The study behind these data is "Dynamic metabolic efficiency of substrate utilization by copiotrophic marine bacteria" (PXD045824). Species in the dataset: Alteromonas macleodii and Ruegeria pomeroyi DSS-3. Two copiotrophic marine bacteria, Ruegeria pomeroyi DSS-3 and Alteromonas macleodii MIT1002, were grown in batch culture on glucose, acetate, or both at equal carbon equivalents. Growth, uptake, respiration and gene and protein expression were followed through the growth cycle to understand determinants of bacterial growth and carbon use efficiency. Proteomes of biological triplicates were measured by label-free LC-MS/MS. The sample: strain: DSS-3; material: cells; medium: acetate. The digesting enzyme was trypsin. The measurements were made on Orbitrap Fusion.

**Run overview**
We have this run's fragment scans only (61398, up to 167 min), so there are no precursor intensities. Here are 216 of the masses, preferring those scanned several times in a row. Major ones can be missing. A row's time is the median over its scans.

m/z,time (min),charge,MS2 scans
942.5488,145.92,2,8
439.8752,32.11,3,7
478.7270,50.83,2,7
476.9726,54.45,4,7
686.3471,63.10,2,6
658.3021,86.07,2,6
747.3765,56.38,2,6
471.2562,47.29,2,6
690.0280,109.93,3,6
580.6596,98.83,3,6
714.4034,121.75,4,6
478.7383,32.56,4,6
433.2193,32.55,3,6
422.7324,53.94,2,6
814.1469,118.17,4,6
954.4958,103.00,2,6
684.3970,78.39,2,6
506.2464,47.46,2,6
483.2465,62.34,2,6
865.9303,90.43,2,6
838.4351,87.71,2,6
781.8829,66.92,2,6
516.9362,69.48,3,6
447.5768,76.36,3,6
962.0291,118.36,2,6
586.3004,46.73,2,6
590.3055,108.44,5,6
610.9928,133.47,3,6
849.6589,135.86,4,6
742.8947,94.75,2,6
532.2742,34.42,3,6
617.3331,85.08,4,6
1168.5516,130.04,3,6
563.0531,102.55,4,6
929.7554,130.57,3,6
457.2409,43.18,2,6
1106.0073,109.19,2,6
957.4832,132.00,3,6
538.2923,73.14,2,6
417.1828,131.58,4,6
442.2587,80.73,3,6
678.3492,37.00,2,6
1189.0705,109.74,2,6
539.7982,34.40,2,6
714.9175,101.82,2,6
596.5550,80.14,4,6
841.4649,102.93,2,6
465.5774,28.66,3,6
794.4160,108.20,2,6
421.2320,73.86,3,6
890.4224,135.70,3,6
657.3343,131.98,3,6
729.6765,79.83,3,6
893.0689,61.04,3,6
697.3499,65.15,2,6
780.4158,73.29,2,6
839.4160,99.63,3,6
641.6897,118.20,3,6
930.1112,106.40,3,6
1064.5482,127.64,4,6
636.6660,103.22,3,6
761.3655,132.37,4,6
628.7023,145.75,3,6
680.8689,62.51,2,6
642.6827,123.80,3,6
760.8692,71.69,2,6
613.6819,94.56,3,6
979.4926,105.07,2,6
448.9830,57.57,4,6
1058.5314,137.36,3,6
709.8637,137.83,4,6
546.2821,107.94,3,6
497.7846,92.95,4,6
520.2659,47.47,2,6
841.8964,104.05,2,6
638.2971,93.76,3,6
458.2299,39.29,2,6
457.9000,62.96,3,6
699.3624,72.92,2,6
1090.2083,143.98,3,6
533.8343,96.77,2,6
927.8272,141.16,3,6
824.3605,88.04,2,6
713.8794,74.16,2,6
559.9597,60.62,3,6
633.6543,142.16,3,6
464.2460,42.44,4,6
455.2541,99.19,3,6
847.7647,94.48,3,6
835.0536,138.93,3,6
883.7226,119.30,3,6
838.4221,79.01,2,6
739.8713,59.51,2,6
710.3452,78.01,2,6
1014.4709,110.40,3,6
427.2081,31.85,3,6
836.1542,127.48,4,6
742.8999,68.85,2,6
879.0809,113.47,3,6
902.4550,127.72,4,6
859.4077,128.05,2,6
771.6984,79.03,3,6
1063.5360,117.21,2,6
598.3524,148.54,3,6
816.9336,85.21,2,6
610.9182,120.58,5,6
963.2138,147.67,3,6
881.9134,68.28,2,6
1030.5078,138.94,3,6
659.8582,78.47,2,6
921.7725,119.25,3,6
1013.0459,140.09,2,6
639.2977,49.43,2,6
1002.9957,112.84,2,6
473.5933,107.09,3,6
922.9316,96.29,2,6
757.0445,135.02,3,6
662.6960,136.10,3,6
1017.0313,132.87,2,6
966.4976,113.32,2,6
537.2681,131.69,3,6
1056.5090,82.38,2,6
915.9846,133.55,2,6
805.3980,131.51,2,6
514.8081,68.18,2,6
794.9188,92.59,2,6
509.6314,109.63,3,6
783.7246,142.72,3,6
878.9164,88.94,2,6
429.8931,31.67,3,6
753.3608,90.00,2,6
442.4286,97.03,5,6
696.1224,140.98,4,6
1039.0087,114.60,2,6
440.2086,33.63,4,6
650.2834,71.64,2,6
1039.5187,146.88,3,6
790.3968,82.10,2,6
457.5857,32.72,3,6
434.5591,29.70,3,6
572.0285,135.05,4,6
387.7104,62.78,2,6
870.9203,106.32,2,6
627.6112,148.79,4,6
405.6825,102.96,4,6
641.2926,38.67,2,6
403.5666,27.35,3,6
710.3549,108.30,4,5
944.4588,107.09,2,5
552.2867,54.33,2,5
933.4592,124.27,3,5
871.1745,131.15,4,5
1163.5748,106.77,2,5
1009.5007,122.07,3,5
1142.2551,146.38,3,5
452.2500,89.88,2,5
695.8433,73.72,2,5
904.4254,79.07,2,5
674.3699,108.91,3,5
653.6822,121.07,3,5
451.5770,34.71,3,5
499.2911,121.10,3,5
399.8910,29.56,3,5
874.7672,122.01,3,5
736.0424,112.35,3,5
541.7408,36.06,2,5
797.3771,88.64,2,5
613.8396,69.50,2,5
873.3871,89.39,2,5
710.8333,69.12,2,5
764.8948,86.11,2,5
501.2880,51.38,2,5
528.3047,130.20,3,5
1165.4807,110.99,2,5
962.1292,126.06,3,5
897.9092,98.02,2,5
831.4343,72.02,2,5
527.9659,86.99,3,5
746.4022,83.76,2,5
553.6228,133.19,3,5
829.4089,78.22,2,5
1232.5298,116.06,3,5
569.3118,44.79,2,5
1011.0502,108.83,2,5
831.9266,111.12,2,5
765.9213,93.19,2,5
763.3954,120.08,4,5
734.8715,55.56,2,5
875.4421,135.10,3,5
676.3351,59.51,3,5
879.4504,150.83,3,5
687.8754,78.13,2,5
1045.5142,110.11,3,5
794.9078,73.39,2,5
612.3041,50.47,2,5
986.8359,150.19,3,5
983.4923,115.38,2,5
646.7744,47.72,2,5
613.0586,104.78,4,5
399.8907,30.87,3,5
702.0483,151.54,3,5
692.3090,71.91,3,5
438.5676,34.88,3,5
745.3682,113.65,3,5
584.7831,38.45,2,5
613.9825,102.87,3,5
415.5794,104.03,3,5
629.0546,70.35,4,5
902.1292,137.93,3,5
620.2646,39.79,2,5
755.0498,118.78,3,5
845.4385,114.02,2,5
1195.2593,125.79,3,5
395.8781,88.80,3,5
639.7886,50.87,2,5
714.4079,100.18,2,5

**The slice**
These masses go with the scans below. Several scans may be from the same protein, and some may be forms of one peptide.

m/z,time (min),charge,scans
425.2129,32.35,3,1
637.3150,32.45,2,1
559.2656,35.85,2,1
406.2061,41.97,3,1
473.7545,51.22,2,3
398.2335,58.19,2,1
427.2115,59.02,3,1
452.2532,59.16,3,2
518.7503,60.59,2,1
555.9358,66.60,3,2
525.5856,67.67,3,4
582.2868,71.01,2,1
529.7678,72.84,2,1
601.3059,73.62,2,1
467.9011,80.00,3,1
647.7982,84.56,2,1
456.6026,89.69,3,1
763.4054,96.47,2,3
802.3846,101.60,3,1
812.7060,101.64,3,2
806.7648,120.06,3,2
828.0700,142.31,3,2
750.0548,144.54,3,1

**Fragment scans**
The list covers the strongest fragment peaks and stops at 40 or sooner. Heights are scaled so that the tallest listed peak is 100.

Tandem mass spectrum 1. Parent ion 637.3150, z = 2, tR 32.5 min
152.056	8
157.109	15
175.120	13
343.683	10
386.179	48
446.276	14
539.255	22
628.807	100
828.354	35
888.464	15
Annotated peaks:
175.12	y1
446.28	y4
888.46	y8
386.18	b3
828.35	b7
157.11	y1-H2O
343.68	y6-NH3++
628.81	prec-NH3++
Interpretation: RNDNAQEIASR (confidence 0.90)
Source protein: Pyruvate ferredoxin/flavodoxin oxidoreductase family protein (SPO1873, Q5LS95)

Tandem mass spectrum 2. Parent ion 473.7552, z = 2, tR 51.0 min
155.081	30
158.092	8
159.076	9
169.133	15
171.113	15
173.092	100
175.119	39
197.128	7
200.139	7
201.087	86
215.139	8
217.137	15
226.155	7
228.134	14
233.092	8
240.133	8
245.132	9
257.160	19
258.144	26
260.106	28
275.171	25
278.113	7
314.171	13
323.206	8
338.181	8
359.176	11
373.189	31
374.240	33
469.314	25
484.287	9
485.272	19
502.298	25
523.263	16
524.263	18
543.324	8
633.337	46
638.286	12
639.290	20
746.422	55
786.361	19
Annotated peaks:
275.17	y2
374.24	y3
502.30	y4
633.34	y5
746.42	y6
201.09	b2
314.17	b3
257.16	y2-H2O
258.14	y2-NH3
484.29	y4-H2O
485.27	y4-NH3
173.09	a2
200.14	QV-CO internal
217.14	LM-CO internal
228.13	QV internal
245.13	LM internal
260.11	MQ internal
359.18	MQV internal
373.19	LMQ internal
Interpretation: AELMQVQK (confidence 0.99)
Source protein: Pyruvate ferredoxin/flavodoxin oxidoreductase family protein (SPO1873, Q5LS95)

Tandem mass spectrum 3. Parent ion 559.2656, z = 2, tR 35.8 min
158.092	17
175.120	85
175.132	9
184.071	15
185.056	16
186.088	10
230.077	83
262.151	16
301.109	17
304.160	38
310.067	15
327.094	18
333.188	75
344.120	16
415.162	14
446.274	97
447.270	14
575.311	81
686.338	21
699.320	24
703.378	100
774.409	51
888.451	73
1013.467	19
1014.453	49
Against scan 1, the neutral mass is about 156.10 Da lighter. The peaks in common include that scan's y1, y4 and y8. Moved by the same mass: that scan's b3 to 230.08 (b2 here).
Annotated peaks:
175.12	y1
262.15	y2
333.19	y3
446.27	y4
575.31	y5
703.38	y6
774.41	y7
888.45	y8
230.08	b2
344.12	b3
415.16	b4
158.09	y1-NH3
686.34	y6-NH3
327.09	b3-NH3
186.09	NA internal
Interpretation: NDNAQEIASR (confidence 0.99)
Source protein: Pyruvate ferredoxin/flavodoxin oxidoreductase family protein (SPO1873, Q5LS95)

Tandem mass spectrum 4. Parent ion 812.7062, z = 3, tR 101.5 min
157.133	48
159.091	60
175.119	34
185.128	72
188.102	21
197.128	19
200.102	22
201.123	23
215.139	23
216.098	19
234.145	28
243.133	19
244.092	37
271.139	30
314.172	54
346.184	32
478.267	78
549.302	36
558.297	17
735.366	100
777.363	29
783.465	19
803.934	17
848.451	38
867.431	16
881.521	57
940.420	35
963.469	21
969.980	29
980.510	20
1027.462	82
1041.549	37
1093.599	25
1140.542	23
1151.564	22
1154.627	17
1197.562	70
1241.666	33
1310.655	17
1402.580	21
Annotated peaks:
234.15	y2
478.27	y4
549.30	y5
735.37	y7
848.45	y8
216.10	b2
1402.58	b14
188.10	a2
244.09	GGE internal
159.09	imm W
Interpretation: NTQGFTHMGGEGANWIGEAPFSK (confidence 0.90)
Source protein: Pyruvate ferredoxin/flavodoxin oxidoreductase family protein (SPO1873, Q5LS95)

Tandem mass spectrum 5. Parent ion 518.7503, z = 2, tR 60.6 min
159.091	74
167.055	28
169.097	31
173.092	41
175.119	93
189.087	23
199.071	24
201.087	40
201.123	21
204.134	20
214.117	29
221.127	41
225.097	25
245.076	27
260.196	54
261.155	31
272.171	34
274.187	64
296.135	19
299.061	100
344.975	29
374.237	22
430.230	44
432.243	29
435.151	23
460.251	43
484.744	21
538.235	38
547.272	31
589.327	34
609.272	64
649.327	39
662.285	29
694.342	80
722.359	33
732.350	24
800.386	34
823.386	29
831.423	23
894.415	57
Annotated peaks:
260.20	y2
432.24	y4
547.27	y5
694.34	y6
823.39	y7
894.42	y8
214.12	b3
662.29	b7
435.15	FDGD internal
Interpretation: AAAEFDGDLK (confidence 0.99)
Source protein: Pyruvate ferredoxin/flavodoxin oxidoreductase family protein (SPO1873, Q5LS95)
Looks chimeric with: SHAQNALIQSQLGGK/3 at m/z 517.95, with y2 204.13, b2 225.10, y3 261.16, b3 296.14, y4 374.24, b5 538.24, y6 589.33, b6 609.27, b7 722.36

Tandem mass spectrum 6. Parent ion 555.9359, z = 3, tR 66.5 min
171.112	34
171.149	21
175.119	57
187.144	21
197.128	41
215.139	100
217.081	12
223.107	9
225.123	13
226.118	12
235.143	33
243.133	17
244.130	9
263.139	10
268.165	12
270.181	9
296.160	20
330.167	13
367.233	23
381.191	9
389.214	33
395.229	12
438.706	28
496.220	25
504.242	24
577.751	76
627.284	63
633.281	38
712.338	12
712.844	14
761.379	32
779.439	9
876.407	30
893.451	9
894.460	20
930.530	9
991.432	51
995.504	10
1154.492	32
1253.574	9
Annotated peaks:
175.12	y1
389.21	y3
504.24	y4
633.28	y5
761.38	y6
381.19	y6++
876.41	y7
438.71	y7++
991.43	y8
496.22	y8++
1154.49	y9
577.75	y9++
1253.57	y10
627.28	y10++
712.34	y12++
243.13	b2
225.12	b2-H2O
296.16	b3-H2O
395.23	b4-H2O
215.14	a2
171.11	AV internal
235.14	VY-CO internal
244.13	DK internal
263.14	VY internal
270.18	AVV internal
712.84	y12++ iso1
Interpretation: ELAVVYDDKEDVDR (confidence 0.99)
Source protein: Pyruvate ferredoxin/flavodoxin oxidoreductase family protein (SPO1873, Q5LS95)

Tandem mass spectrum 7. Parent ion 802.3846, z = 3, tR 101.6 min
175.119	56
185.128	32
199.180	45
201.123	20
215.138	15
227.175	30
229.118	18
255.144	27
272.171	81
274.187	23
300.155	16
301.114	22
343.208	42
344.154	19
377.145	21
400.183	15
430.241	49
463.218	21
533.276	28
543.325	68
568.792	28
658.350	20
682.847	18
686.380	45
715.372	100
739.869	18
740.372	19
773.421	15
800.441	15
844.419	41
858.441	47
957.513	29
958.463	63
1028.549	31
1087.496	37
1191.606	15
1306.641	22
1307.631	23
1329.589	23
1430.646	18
Annotated peaks:
175.12	y1
272.17	y2
343.21	y3
430.24	y4
543.33	y5
658.35	y6
715.37	y7
844.42	y8
958.46	y9
1087.50	y10
1329.59	y13
1430.65	y14
227.18	b2
773.42	b7
255.14	y2-NH3
199.18	a2
201.12	LS internal
229.12	DL internal
301.11	NDA internal
344.15	TGGQ internal
377.15	FND internal
400.18	NDAV internal
Interpretation: ILFNDAVAMTGGQENEGDLSAPR (confidence 0.99)
Source protein: Pyruvate ferredoxin/flavodoxin oxidoreductase family protein (SPO1873, Q5LS95)

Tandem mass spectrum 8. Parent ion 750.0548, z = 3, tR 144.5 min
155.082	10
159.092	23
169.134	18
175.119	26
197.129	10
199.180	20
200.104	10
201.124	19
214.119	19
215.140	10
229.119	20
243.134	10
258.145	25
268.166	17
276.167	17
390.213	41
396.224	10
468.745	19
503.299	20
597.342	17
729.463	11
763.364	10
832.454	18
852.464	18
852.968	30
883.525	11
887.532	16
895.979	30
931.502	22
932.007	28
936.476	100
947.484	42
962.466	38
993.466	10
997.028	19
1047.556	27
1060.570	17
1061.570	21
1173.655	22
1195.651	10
Annotated peaks: -
Interpretation: none found

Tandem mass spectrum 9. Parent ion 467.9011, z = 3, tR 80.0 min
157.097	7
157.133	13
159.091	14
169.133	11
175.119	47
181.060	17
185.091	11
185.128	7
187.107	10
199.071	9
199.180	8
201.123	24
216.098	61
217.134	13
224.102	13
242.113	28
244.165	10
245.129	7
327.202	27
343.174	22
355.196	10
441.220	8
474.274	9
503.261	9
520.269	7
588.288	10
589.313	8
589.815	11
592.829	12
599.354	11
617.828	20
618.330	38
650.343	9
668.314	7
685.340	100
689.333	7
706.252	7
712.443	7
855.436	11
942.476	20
Annotated peaks:
175.12	y1
441.22	y3
588.29	y4
685.34	y5
343.17	y5++
942.48	y8
520.27	y9++
216.10	b2
668.31	y5-NH3
199.07	b2-NH3
157.10	PS-CO internal
185.09	PS internal
217.13	FP-CO internal
224.10	PSG-H2O internal
242.11	PSG internal
245.13	FP internal
355.20	PSGI internal
Interpretation: SQFPSGIPFHER (confidence 0.99)
Source protein: Pyruvate ferredoxin/flavodoxin oxidoreductase family protein (SPO1873, Q5LS95)

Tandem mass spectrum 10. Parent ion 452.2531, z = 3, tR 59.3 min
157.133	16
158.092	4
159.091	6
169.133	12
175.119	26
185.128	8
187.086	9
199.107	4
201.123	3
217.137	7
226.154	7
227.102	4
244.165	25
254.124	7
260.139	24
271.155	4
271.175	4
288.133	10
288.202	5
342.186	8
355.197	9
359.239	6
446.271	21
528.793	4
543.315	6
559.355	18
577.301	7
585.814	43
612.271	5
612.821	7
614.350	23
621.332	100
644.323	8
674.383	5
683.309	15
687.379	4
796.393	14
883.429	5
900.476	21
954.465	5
Annotated peaks:
175.12	y1
288.20	y2
359.24	y3
446.27	y4
559.36	y5
674.38	y6
900.48	y8
528.79	y9++
585.81	y10++
621.33	y11++
185.13	b2
796.39	b7
158.09	y1-NH3
577.30	y10-NH3++
612.82	y11-NH3++
157.13	a2
271.18	a3
199.11	PE-CO internal
201.12	IS internal
227.10	PE internal
342.19	ANR internal
Interpretation: IANRPEDISAIR (confidence 0.99)
Source protein: Pyruvate ferredoxin/flavodoxin oxidoreductase family protein (SPO1873, Q5LS95)

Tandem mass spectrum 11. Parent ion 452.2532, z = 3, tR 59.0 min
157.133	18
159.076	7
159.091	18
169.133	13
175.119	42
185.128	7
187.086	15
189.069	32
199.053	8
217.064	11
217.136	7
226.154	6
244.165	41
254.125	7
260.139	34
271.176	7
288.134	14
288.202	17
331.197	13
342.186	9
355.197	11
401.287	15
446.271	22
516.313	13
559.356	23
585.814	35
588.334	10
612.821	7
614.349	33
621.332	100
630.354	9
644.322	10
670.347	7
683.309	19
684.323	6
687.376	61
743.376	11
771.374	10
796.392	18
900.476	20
Same precursor as scan 10 and at about the same time. The peaks in common include that scan's b7, y1, y2, y4, y5, y8, y10++ and y11++.
Annotated peaks:
175.12	y1
288.20	y2
446.27	y4
559.36	y5
900.48	y8
585.81	y10++
621.33	y11++
185.13	b2
796.39	b7
612.82	y11-NH3++
157.13	a2
271.18	a3
159.08	SA internal
342.19	ANR internal
Interpretation: IANRPEDISAIR (confidence 0.99)
Source protein: Pyruvate ferredoxin/flavodoxin oxidoreductase family protein (SPO1873, Q5LS95)

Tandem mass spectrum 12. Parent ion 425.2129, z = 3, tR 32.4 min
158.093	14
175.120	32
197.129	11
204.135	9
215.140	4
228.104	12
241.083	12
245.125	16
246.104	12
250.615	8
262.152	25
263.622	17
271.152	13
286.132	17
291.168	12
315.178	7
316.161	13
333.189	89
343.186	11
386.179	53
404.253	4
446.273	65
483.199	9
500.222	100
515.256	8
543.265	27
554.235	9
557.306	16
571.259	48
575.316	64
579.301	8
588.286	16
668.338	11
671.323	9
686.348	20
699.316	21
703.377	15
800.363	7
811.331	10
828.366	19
The same neutral mass as scan 1, in a different charge state and at about the same time. Recurring here: that scan's b3, b7, y1 and y4.
Annotated peaks:
175.12	y1
262.15	y2
333.19	y3
446.27	y4
575.32	y5
703.38	y6
271.15	b2
386.18	b3
500.22	b4
250.62	b4++
571.26	b5
286.13	b5++
699.32	b6
828.37	b7
158.09	y1-NH3
245.13	y2-NH3
315.18	y3-H2O
316.16	y3-NH3
557.31	y5-H2O
686.35	y6-NH3
343.19	y6-H2O++
483.20	b4-NH3
554.24	b5-NH3
811.33	b7-NH3
543.27	a5
671.32	a6
800.36	a7
Interpretation: RNDNAQEIASR (confidence 0.99)
Source protein: Pyruvate ferredoxin/flavodoxin oxidoreductase family protein (SPO1873, Q5LS95)

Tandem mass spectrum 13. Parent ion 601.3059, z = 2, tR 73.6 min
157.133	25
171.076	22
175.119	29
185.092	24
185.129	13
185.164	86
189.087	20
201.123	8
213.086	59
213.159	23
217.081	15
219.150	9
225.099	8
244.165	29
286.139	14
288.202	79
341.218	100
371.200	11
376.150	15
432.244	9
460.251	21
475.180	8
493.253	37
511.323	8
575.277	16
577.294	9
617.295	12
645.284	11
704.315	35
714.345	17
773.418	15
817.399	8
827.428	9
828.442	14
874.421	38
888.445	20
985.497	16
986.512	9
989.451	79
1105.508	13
Annotated peaks:
175.12	y1
288.20	y2
460.25	y4
575.28	y5
704.32	y6
817.40	y7
874.42	y8
989.45	y9
213.16	b2
185.16	a2
286.14	DGI internal
Interpretation: LVDGIEDGDLR (confidence 0.99)
Source protein: Pyruvate ferredoxin/flavodoxin oxidoreductase family protein (SPO1873, Q5LS95)

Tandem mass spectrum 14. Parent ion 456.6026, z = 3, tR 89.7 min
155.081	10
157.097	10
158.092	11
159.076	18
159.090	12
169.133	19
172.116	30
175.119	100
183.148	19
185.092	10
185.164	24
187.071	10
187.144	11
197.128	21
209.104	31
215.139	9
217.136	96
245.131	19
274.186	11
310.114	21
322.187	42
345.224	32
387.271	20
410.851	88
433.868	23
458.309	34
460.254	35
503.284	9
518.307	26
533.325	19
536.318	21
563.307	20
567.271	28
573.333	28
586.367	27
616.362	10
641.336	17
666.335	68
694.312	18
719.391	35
Annotated peaks:
175.12	y1
274.19	y2
387.27	y3
458.31	y4
586.37	y5
185.09	b2
158.09	y1-NH3
157.10	a2
Interpretation: SPVLLNGTQALVR (confidence 0.99)
Source protein: Pyruvate ferredoxin/flavodoxin oxidoreductase family protein (SPO1873, Q5LS95)

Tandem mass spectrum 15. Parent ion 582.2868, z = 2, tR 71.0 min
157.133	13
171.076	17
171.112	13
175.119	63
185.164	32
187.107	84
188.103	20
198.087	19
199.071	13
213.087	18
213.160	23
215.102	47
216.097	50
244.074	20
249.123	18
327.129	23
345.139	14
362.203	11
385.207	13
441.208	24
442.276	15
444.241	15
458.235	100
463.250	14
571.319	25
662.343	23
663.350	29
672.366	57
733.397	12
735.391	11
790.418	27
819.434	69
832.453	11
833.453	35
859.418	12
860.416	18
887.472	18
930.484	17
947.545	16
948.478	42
Annotated peaks:
175.12	y1
458.24	y4
571.32	y5
672.37	y6
819.43	y7
948.48	y8
216.10	b2
345.14	b3
441.21	y4-NH3
198.09	b2-H2O
199.07	b2-NH3
327.13	b3-H2O
188.10	a2
249.12	FT internal
Interpretation: NTEFTIPADR (confidence 0.99)
Source protein: Pyruvate ferredoxin/flavodoxin oxidoreductase family protein (SPO1873, Q5LS95)

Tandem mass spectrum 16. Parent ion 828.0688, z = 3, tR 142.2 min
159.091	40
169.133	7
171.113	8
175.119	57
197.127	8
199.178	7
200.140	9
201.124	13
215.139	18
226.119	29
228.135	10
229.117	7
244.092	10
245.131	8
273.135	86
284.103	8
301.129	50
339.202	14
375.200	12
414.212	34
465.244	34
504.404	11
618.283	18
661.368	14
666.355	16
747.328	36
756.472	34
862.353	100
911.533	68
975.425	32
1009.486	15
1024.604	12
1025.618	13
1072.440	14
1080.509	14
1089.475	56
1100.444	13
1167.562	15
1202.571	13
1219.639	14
Annotated peaks:
175.12	y1
375.20	y3
618.28	y5
747.33	y6
862.35	y7
975.43	y8
1089.48	y9
1202.57	y10
301.13	b2
414.21	b3
1080.51	b9
1167.56	b10
1072.44	y9-NH3
284.10	b2-NH3
273.14	a2
200.14	LN-CO internal
201.12	SL internal
228.14	LN internal
229.12	LD internal
244.09	EN internal
465.24	DLVH internal
159.09	imm W
Interpretation: NWLDLVHAMSLLNIDENEAER (confidence 0.99)
Source protein: Pyruvate ferredoxin/flavodoxin oxidoreductase family protein (SPO1873, Q5LS95)

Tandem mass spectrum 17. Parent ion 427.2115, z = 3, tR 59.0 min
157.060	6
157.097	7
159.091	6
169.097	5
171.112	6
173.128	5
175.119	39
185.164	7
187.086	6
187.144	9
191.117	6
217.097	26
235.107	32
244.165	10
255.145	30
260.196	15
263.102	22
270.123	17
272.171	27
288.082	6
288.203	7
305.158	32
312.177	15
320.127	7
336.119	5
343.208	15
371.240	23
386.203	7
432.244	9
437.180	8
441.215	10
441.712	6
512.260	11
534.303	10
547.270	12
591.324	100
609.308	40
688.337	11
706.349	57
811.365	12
Against scan 5, the neutral mass is about 243.13 Da heavier. Shared peaks include that scan's y2, y4 and y5.
Annotated peaks:
260.20	y2
432.24	y4
547.27	y5
386.20	b4
Interpretation: DKAAAEFDGDLK (confidence 0.70) / another sequence or form (confidence 0.30)
Source protein: Pyruvate ferredoxin/flavodoxin oxidoreductase family protein (SPO1873, Q5LS95), if the peptide is right
Looks chimeric with: FDGYVPR/2 at m/z 427.21, with y1 175.12, b2 263.10, y2 272.17, b3 320.13, y3 371.24, y4 534.30, y5 591.32, y6 706.35

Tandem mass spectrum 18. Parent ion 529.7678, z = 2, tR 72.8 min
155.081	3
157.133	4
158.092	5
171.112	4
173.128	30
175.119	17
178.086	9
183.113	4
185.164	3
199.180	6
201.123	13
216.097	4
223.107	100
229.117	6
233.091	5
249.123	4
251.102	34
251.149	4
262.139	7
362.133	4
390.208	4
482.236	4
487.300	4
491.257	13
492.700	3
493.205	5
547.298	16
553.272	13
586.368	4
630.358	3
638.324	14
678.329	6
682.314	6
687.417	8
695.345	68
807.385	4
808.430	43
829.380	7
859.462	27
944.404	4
Annotated peaks:
175.12	y1
390.21	y3
491.26	y4
638.32	y5
695.35	y6
808.43	y7
251.10	b2
158.09	y1-NH3
233.09	b2-H2O
223.11	a2
171.11	LG internal
216.10	TN internal
249.12	FT internal
Interpretation: SYLGFTNTR (confidence 0.99)
Source protein: Peptide synthase (SPO2712, Q5LPY4)
Looks chimeric with: LDFEASYGR/2 at m/z 529.25, with b2 229.12, y4 482.24, y5 553.27, y6 682.31, y7 829.38, y8 944.40

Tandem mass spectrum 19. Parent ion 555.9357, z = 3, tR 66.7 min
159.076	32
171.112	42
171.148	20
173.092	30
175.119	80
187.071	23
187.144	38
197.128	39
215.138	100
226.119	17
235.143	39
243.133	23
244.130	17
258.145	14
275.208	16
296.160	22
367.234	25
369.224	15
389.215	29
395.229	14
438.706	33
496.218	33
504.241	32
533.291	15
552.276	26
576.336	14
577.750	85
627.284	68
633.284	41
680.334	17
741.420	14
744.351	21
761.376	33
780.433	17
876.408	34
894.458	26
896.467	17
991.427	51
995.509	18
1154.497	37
Same precursor as scan 6 and at about the same time. Recurring here: that scan's y6, y7, y7++, y8, y8++, y9, y9++ and y10++.
Annotated peaks:
175.12	y1
389.22	y3
504.24	y4
633.28	y5
761.38	y6
876.41	y7
438.71	y7++
991.43	y8
496.22	y8++
1154.50	y9
577.75	y9++
627.28	y10++
243.13	b2
744.35	y6-NH3
296.16	b3-H2O
395.23	b4-H2O
215.14	a2
171.11	AV internal
244.13	DK internal
258.15	KE internal
Interpretation: ELAVVYDDKEDVDR (confidence 0.99)
Source protein: Pyruvate ferredoxin/flavodoxin oxidoreductase family protein (SPO1873, Q5LS95)

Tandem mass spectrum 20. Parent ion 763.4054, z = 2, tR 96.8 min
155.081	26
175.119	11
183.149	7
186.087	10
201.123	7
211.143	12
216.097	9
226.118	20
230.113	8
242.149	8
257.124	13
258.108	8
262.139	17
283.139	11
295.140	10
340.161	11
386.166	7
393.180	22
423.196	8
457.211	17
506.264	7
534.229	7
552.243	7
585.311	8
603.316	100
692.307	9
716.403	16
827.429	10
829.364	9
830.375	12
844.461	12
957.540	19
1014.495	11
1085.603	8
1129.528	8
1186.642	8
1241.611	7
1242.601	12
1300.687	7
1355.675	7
Annotated peaks:
262.14	y2
393.18	y3
506.26	y4
603.32	y5
716.40	y6
844.46	y7
957.54	y8
1085.60	y9
1186.64	y10
1300.69	y11
155.08	b2
226.12	b3
340.16	b4
585.31	y5-H2O
827.43	y7-NH3
423.20	b5-H2O
552.24	b6-NH3
183.15	IP-CO internal
186.09	AN internal
211.14	IP internal
216.10	NT internal
230.11	TQ internal
242.15	QI internal
283.14	PAN internal
457.21	PLMD internal
Interpretation: GPANTQIQIPLMDK (confidence 0.99)
Source protein: Peptide synthase (SPO2712, Q5LPY4)

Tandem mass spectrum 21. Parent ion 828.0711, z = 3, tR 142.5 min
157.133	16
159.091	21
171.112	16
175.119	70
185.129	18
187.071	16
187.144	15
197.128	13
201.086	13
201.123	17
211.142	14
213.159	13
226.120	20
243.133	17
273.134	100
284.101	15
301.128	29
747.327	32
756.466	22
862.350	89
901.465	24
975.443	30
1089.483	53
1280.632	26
Same precursor as scan 16 and at about the same time. Recurring here: scan 16's b2, y1, y6, y7, y8 and y9.
Annotated peaks:
175.12	y1
747.33	y6
862.35	y7
975.44	y8
1089.48	y9
301.13	b2
1280.63	b11
284.10	b2-NH3
273.13	a2
201.09	EA internal
201.12	SL internal
213.16	LV internal
159.09	imm W
Interpretation: NWLDLVHAMSLLNIDENEAER (confidence 0.90)
Source protein: Pyruvate ferredoxin/flavodoxin oxidoreductase family protein (SPO1873, Q5LS95)

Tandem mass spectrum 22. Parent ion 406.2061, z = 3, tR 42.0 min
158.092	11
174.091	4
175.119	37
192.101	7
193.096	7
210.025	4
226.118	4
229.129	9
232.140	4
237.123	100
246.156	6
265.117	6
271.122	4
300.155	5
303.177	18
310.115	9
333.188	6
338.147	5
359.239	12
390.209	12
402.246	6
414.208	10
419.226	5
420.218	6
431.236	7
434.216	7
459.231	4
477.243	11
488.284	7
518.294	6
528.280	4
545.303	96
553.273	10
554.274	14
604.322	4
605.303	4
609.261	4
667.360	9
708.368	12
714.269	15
Annotated peaks:
175.12	y1
246.16	y2
303.18	y3
431.24	y4
338.15	b3
226.12	b4++
158.09	y1-NH3
229.13	y2-NH3
414.21	y4-NH3
605.30	b6-H2O
Interpretation: AEHLTAYQGAR (confidence 0.99)
Source protein: Pyruvate ferredoxin/flavodoxin oxidoreductase family protein (SPO1873, Q5LS95)
Looks chimeric with: GDHIADMGSTGR/3 at m/z 406.18, with y2 232.14, b3 310.12, y3 333.19, y4 420.22, y5 477.24, b6 609.26

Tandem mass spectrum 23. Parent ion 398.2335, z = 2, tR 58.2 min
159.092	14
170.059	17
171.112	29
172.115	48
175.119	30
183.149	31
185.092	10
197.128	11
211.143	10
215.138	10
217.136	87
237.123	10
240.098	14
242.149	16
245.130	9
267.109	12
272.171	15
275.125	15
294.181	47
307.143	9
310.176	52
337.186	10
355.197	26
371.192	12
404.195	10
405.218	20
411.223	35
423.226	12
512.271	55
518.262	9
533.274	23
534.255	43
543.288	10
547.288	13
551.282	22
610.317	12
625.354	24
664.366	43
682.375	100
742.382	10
Annotated peaks:
310.18	y2
411.22	y3
512.27	y4
625.35	y5
682.38	y6
171.11	b2
664.37	y6-H2O
Interpretation: LGITTYK (confidence 0.99)
Source protein: Pyruvate ferredoxin/flavodoxin oxidoreductase family protein (SPO1873, Q5LS95)

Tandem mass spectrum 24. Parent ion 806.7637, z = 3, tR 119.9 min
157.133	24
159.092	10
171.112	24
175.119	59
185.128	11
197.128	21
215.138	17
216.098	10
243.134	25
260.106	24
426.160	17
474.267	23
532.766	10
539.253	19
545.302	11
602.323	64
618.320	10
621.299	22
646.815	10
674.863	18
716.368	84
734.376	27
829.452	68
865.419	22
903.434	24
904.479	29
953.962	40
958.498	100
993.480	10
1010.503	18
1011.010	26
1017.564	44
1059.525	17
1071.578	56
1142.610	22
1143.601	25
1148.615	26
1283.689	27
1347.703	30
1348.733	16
Annotated peaks:
175.12	y1
474.27	y4
545.30	y5
602.32	y6
716.37	y7
829.45	y8
958.50	y9
1071.58	y10
1142.61	y11
171.11	b2
904.48	b9
1017.56	b10
1148.62	b11
1347.70	b13
1010.50	y19-H2O++
1011.01	y19-NH3++
1059.53	y20-NH3++
157.13	AI-CO internal
185.13	AI internal
197.13	PV internal
215.14	IE-CO internal
243.13	IE internal
260.11	MQ internal
621.30	PVSHEA internal
Interpretation: GLLPVSHEAIMQAIELNGAAVER (confidence 0.99)
Source protein: Pyruvate ferredoxin/flavodoxin oxidoreductase family protein (SPO1873, Q5LS95)

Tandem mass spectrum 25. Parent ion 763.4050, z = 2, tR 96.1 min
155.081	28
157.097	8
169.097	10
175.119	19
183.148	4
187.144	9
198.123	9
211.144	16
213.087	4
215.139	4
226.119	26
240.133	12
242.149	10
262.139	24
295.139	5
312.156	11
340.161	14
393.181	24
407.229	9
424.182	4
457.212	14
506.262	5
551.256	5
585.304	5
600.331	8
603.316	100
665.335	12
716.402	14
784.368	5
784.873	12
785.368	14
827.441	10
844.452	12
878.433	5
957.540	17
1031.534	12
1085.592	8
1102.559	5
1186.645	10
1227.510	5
Same precursor as scan 20. Shared peaks include scan 20's y3, y4, y5, y6, y7, y8, y9 and y10.
Annotated peaks:
262.14	y2
393.18	y3
506.26	y4
603.32	y5
716.40	y6
844.45	y7
957.54	y8
1085.59	y9
1186.65	y10
155.08	b2
226.12	b3
340.16	b4
585.30	y5-H2O
827.44	y7-NH3
424.18	b5-NH3
551.26	b6-H2O
198.12	a3
169.10	PA internal
183.15	IP-CO internal
211.14	IP internal
242.15	QI internal
457.21	PLMD internal
Interpretation: GPANTQIQIPLMDK (confidence 0.99)
Source protein: Peptide synthase (SPO2712, Q5LPY4)

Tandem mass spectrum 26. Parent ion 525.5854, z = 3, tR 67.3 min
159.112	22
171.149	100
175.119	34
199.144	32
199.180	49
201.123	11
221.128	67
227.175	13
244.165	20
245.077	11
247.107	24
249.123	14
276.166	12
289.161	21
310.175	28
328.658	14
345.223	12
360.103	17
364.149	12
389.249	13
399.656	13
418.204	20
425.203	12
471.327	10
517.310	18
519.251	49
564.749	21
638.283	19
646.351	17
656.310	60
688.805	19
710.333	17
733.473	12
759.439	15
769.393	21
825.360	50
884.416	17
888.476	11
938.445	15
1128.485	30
Annotated peaks:
175.12	y1
289.16	y3
418.20	y4
519.25	y5
656.31	y6
328.66	y6++
769.39	y7
884.42	y8
1128.49	y10
564.75	y10++
638.28	y11++
688.81	y12++
199.14	b2
171.15	a2
201.12	VT internal
221.13	TF-CO internal
245.08	DE internal
249.12	TF internal
360.10	DED internal
364.15	TFD internal
Interpretation: VVTFDEDIHTEGGR (confidence 0.99)
Source protein: Peptide synthase (SPO2712, Q5LPY4)
Looks chimeric with: QYEEHELEQITR/3 at m/z 525.59, with y2 276.17, y3 389.25, y4 517.31, y5 646.35, y6 759.44, y7 888.48

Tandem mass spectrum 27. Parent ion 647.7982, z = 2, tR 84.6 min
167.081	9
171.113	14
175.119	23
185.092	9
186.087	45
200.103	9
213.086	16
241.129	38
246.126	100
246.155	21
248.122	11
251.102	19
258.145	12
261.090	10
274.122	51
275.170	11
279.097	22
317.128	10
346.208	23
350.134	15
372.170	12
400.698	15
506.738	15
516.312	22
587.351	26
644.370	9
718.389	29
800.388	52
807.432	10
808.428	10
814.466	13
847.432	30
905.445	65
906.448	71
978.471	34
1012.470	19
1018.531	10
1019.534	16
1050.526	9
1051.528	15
Annotated peaks:
275.17	y2
346.21	y3
516.31	y5
587.35	y6
718.39	y7
847.43	y8
978.47	y9
186.09	b3
317.13	b4
258.15	y2-NH3
Interpretation: GAGMMEMAGLAQK (confidence 0.99)
Source protein: Pyruvate ferredoxin/flavodoxin oxidoreductase family protein (SPO1873, Q5LS95)

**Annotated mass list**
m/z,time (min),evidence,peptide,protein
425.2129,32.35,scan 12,RNDNAQEIASR,Pyruvate ferredoxin/flavodoxin oxidoreductase family protein (Q5LS95)
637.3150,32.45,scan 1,RNDNAQEIASR,Pyruvate ferredoxin/flavodoxin oxidoreductase family protein (Q5LS95)
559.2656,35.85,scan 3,NDNAQEIASR,Pyruvate ferredoxin/flavodoxin oxidoreductase family protein (Q5LS95)
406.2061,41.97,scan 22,AEHLTAYQGAR,Pyruvate ferredoxin/flavodoxin oxidoreductase family protein (Q5LS95)
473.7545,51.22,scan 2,AELMQVQK,Pyruvate ferredoxin/flavodoxin oxidoreductase family protein (Q5LS95)
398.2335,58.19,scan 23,LGITTYK,Pyruvate ferredoxin/flavodoxin oxidoreductase family protein (Q5LS95)
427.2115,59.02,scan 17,DKAAAEFDGDLK (uncertain),"Pyruvate ferredoxin/flavodoxin oxidoreductase family protein (Q5LS95), if the peptide is right"
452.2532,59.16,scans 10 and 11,IANRPEDISAIR,Pyruvate ferredoxin/flavodoxin oxidoreductase family protein (Q5LS95)
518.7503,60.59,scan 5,AAAEFDGDLK,Pyruvate ferredoxin/flavodoxin oxidoreductase family protein (Q5LS95)
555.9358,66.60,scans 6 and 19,ELAVVYDDKEDVDR,Pyruvate ferredoxin/flavodoxin oxidoreductase family protein (Q5LS95)
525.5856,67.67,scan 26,VVTFDEDIHTEGGR,Peptide synthase (Q5LPY4)
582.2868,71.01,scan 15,NTEFTIPADR,Pyruvate ferredoxin/flavodoxin oxidoreductase family protein (Q5LS95)
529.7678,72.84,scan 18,SYLGFTNTR,Peptide synthase (Q5LPY4)
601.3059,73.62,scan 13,LVDGIEDGDLR,Pyruvate ferredoxin/flavodoxin oxidoreductase family protein (Q5LS95)
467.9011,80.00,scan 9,SQFPSGIPFHER,Pyruvate ferredoxin/flavodoxin oxidoreductase family protein (Q5LS95)
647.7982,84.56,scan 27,GAGMMEMAGLAQK,Pyruvate ferredoxin/flavodoxin oxidoreductase family protein (Q5LS95)
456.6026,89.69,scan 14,SPVLLNGTQALVR,Pyruvate ferredoxin/flavodoxin oxidoreductase family protein (Q5LS95)
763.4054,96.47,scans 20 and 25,GPANTQIQIPLMDK,Peptide synthase (Q5LPY4)
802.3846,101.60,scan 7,ILFNDAVAMTGGQENEGDLSAPR,Pyruvate ferredoxin/flavodoxin oxidoreductase family protein (Q5LS95)
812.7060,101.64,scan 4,NTQGFTHMGGEGANWIGEAPFSK,Pyruvate ferredoxin/flavodoxin oxidoreductase family protein (Q5LS95)
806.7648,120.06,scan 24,GLLPVSHEAIMQAIELNGAAVER,Pyruvate ferredoxin/flavodoxin oxidoreductase family protein (Q5LS95)
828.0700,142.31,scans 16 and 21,NWLDLVHAMSLLNIDENEAER,Pyruvate ferredoxin/flavodoxin oxidoreductase family protein (Q5LS95)
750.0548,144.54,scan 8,not assigned,-

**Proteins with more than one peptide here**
- Scans 1, 2, 3, 4, 5, 6, 7, 9, 10, 11, 12, 13, 14, 15, 16, 19, 21, 22, 23, 24 and 27: 17 peptides of Pyruvate ferredoxin/flavodoxin oxidoreductase family protein (SPO1873, Q5LS95). These scans cover residues 17-29, 285-312, 419-429, 467-489, 524-546, 558-591, 744-756, 766-777, 825-834, 878-900, 941-951, 959-969 and 999-1008 of its 1139 residues. Scan 17 may belong here too.
- Scans 18, 20, 25 and 26: 3 peptides of Peptide synthase (SPO2712, Q5LPY4). These scans cover residues 8-21 and 117-139 of its 204 residues.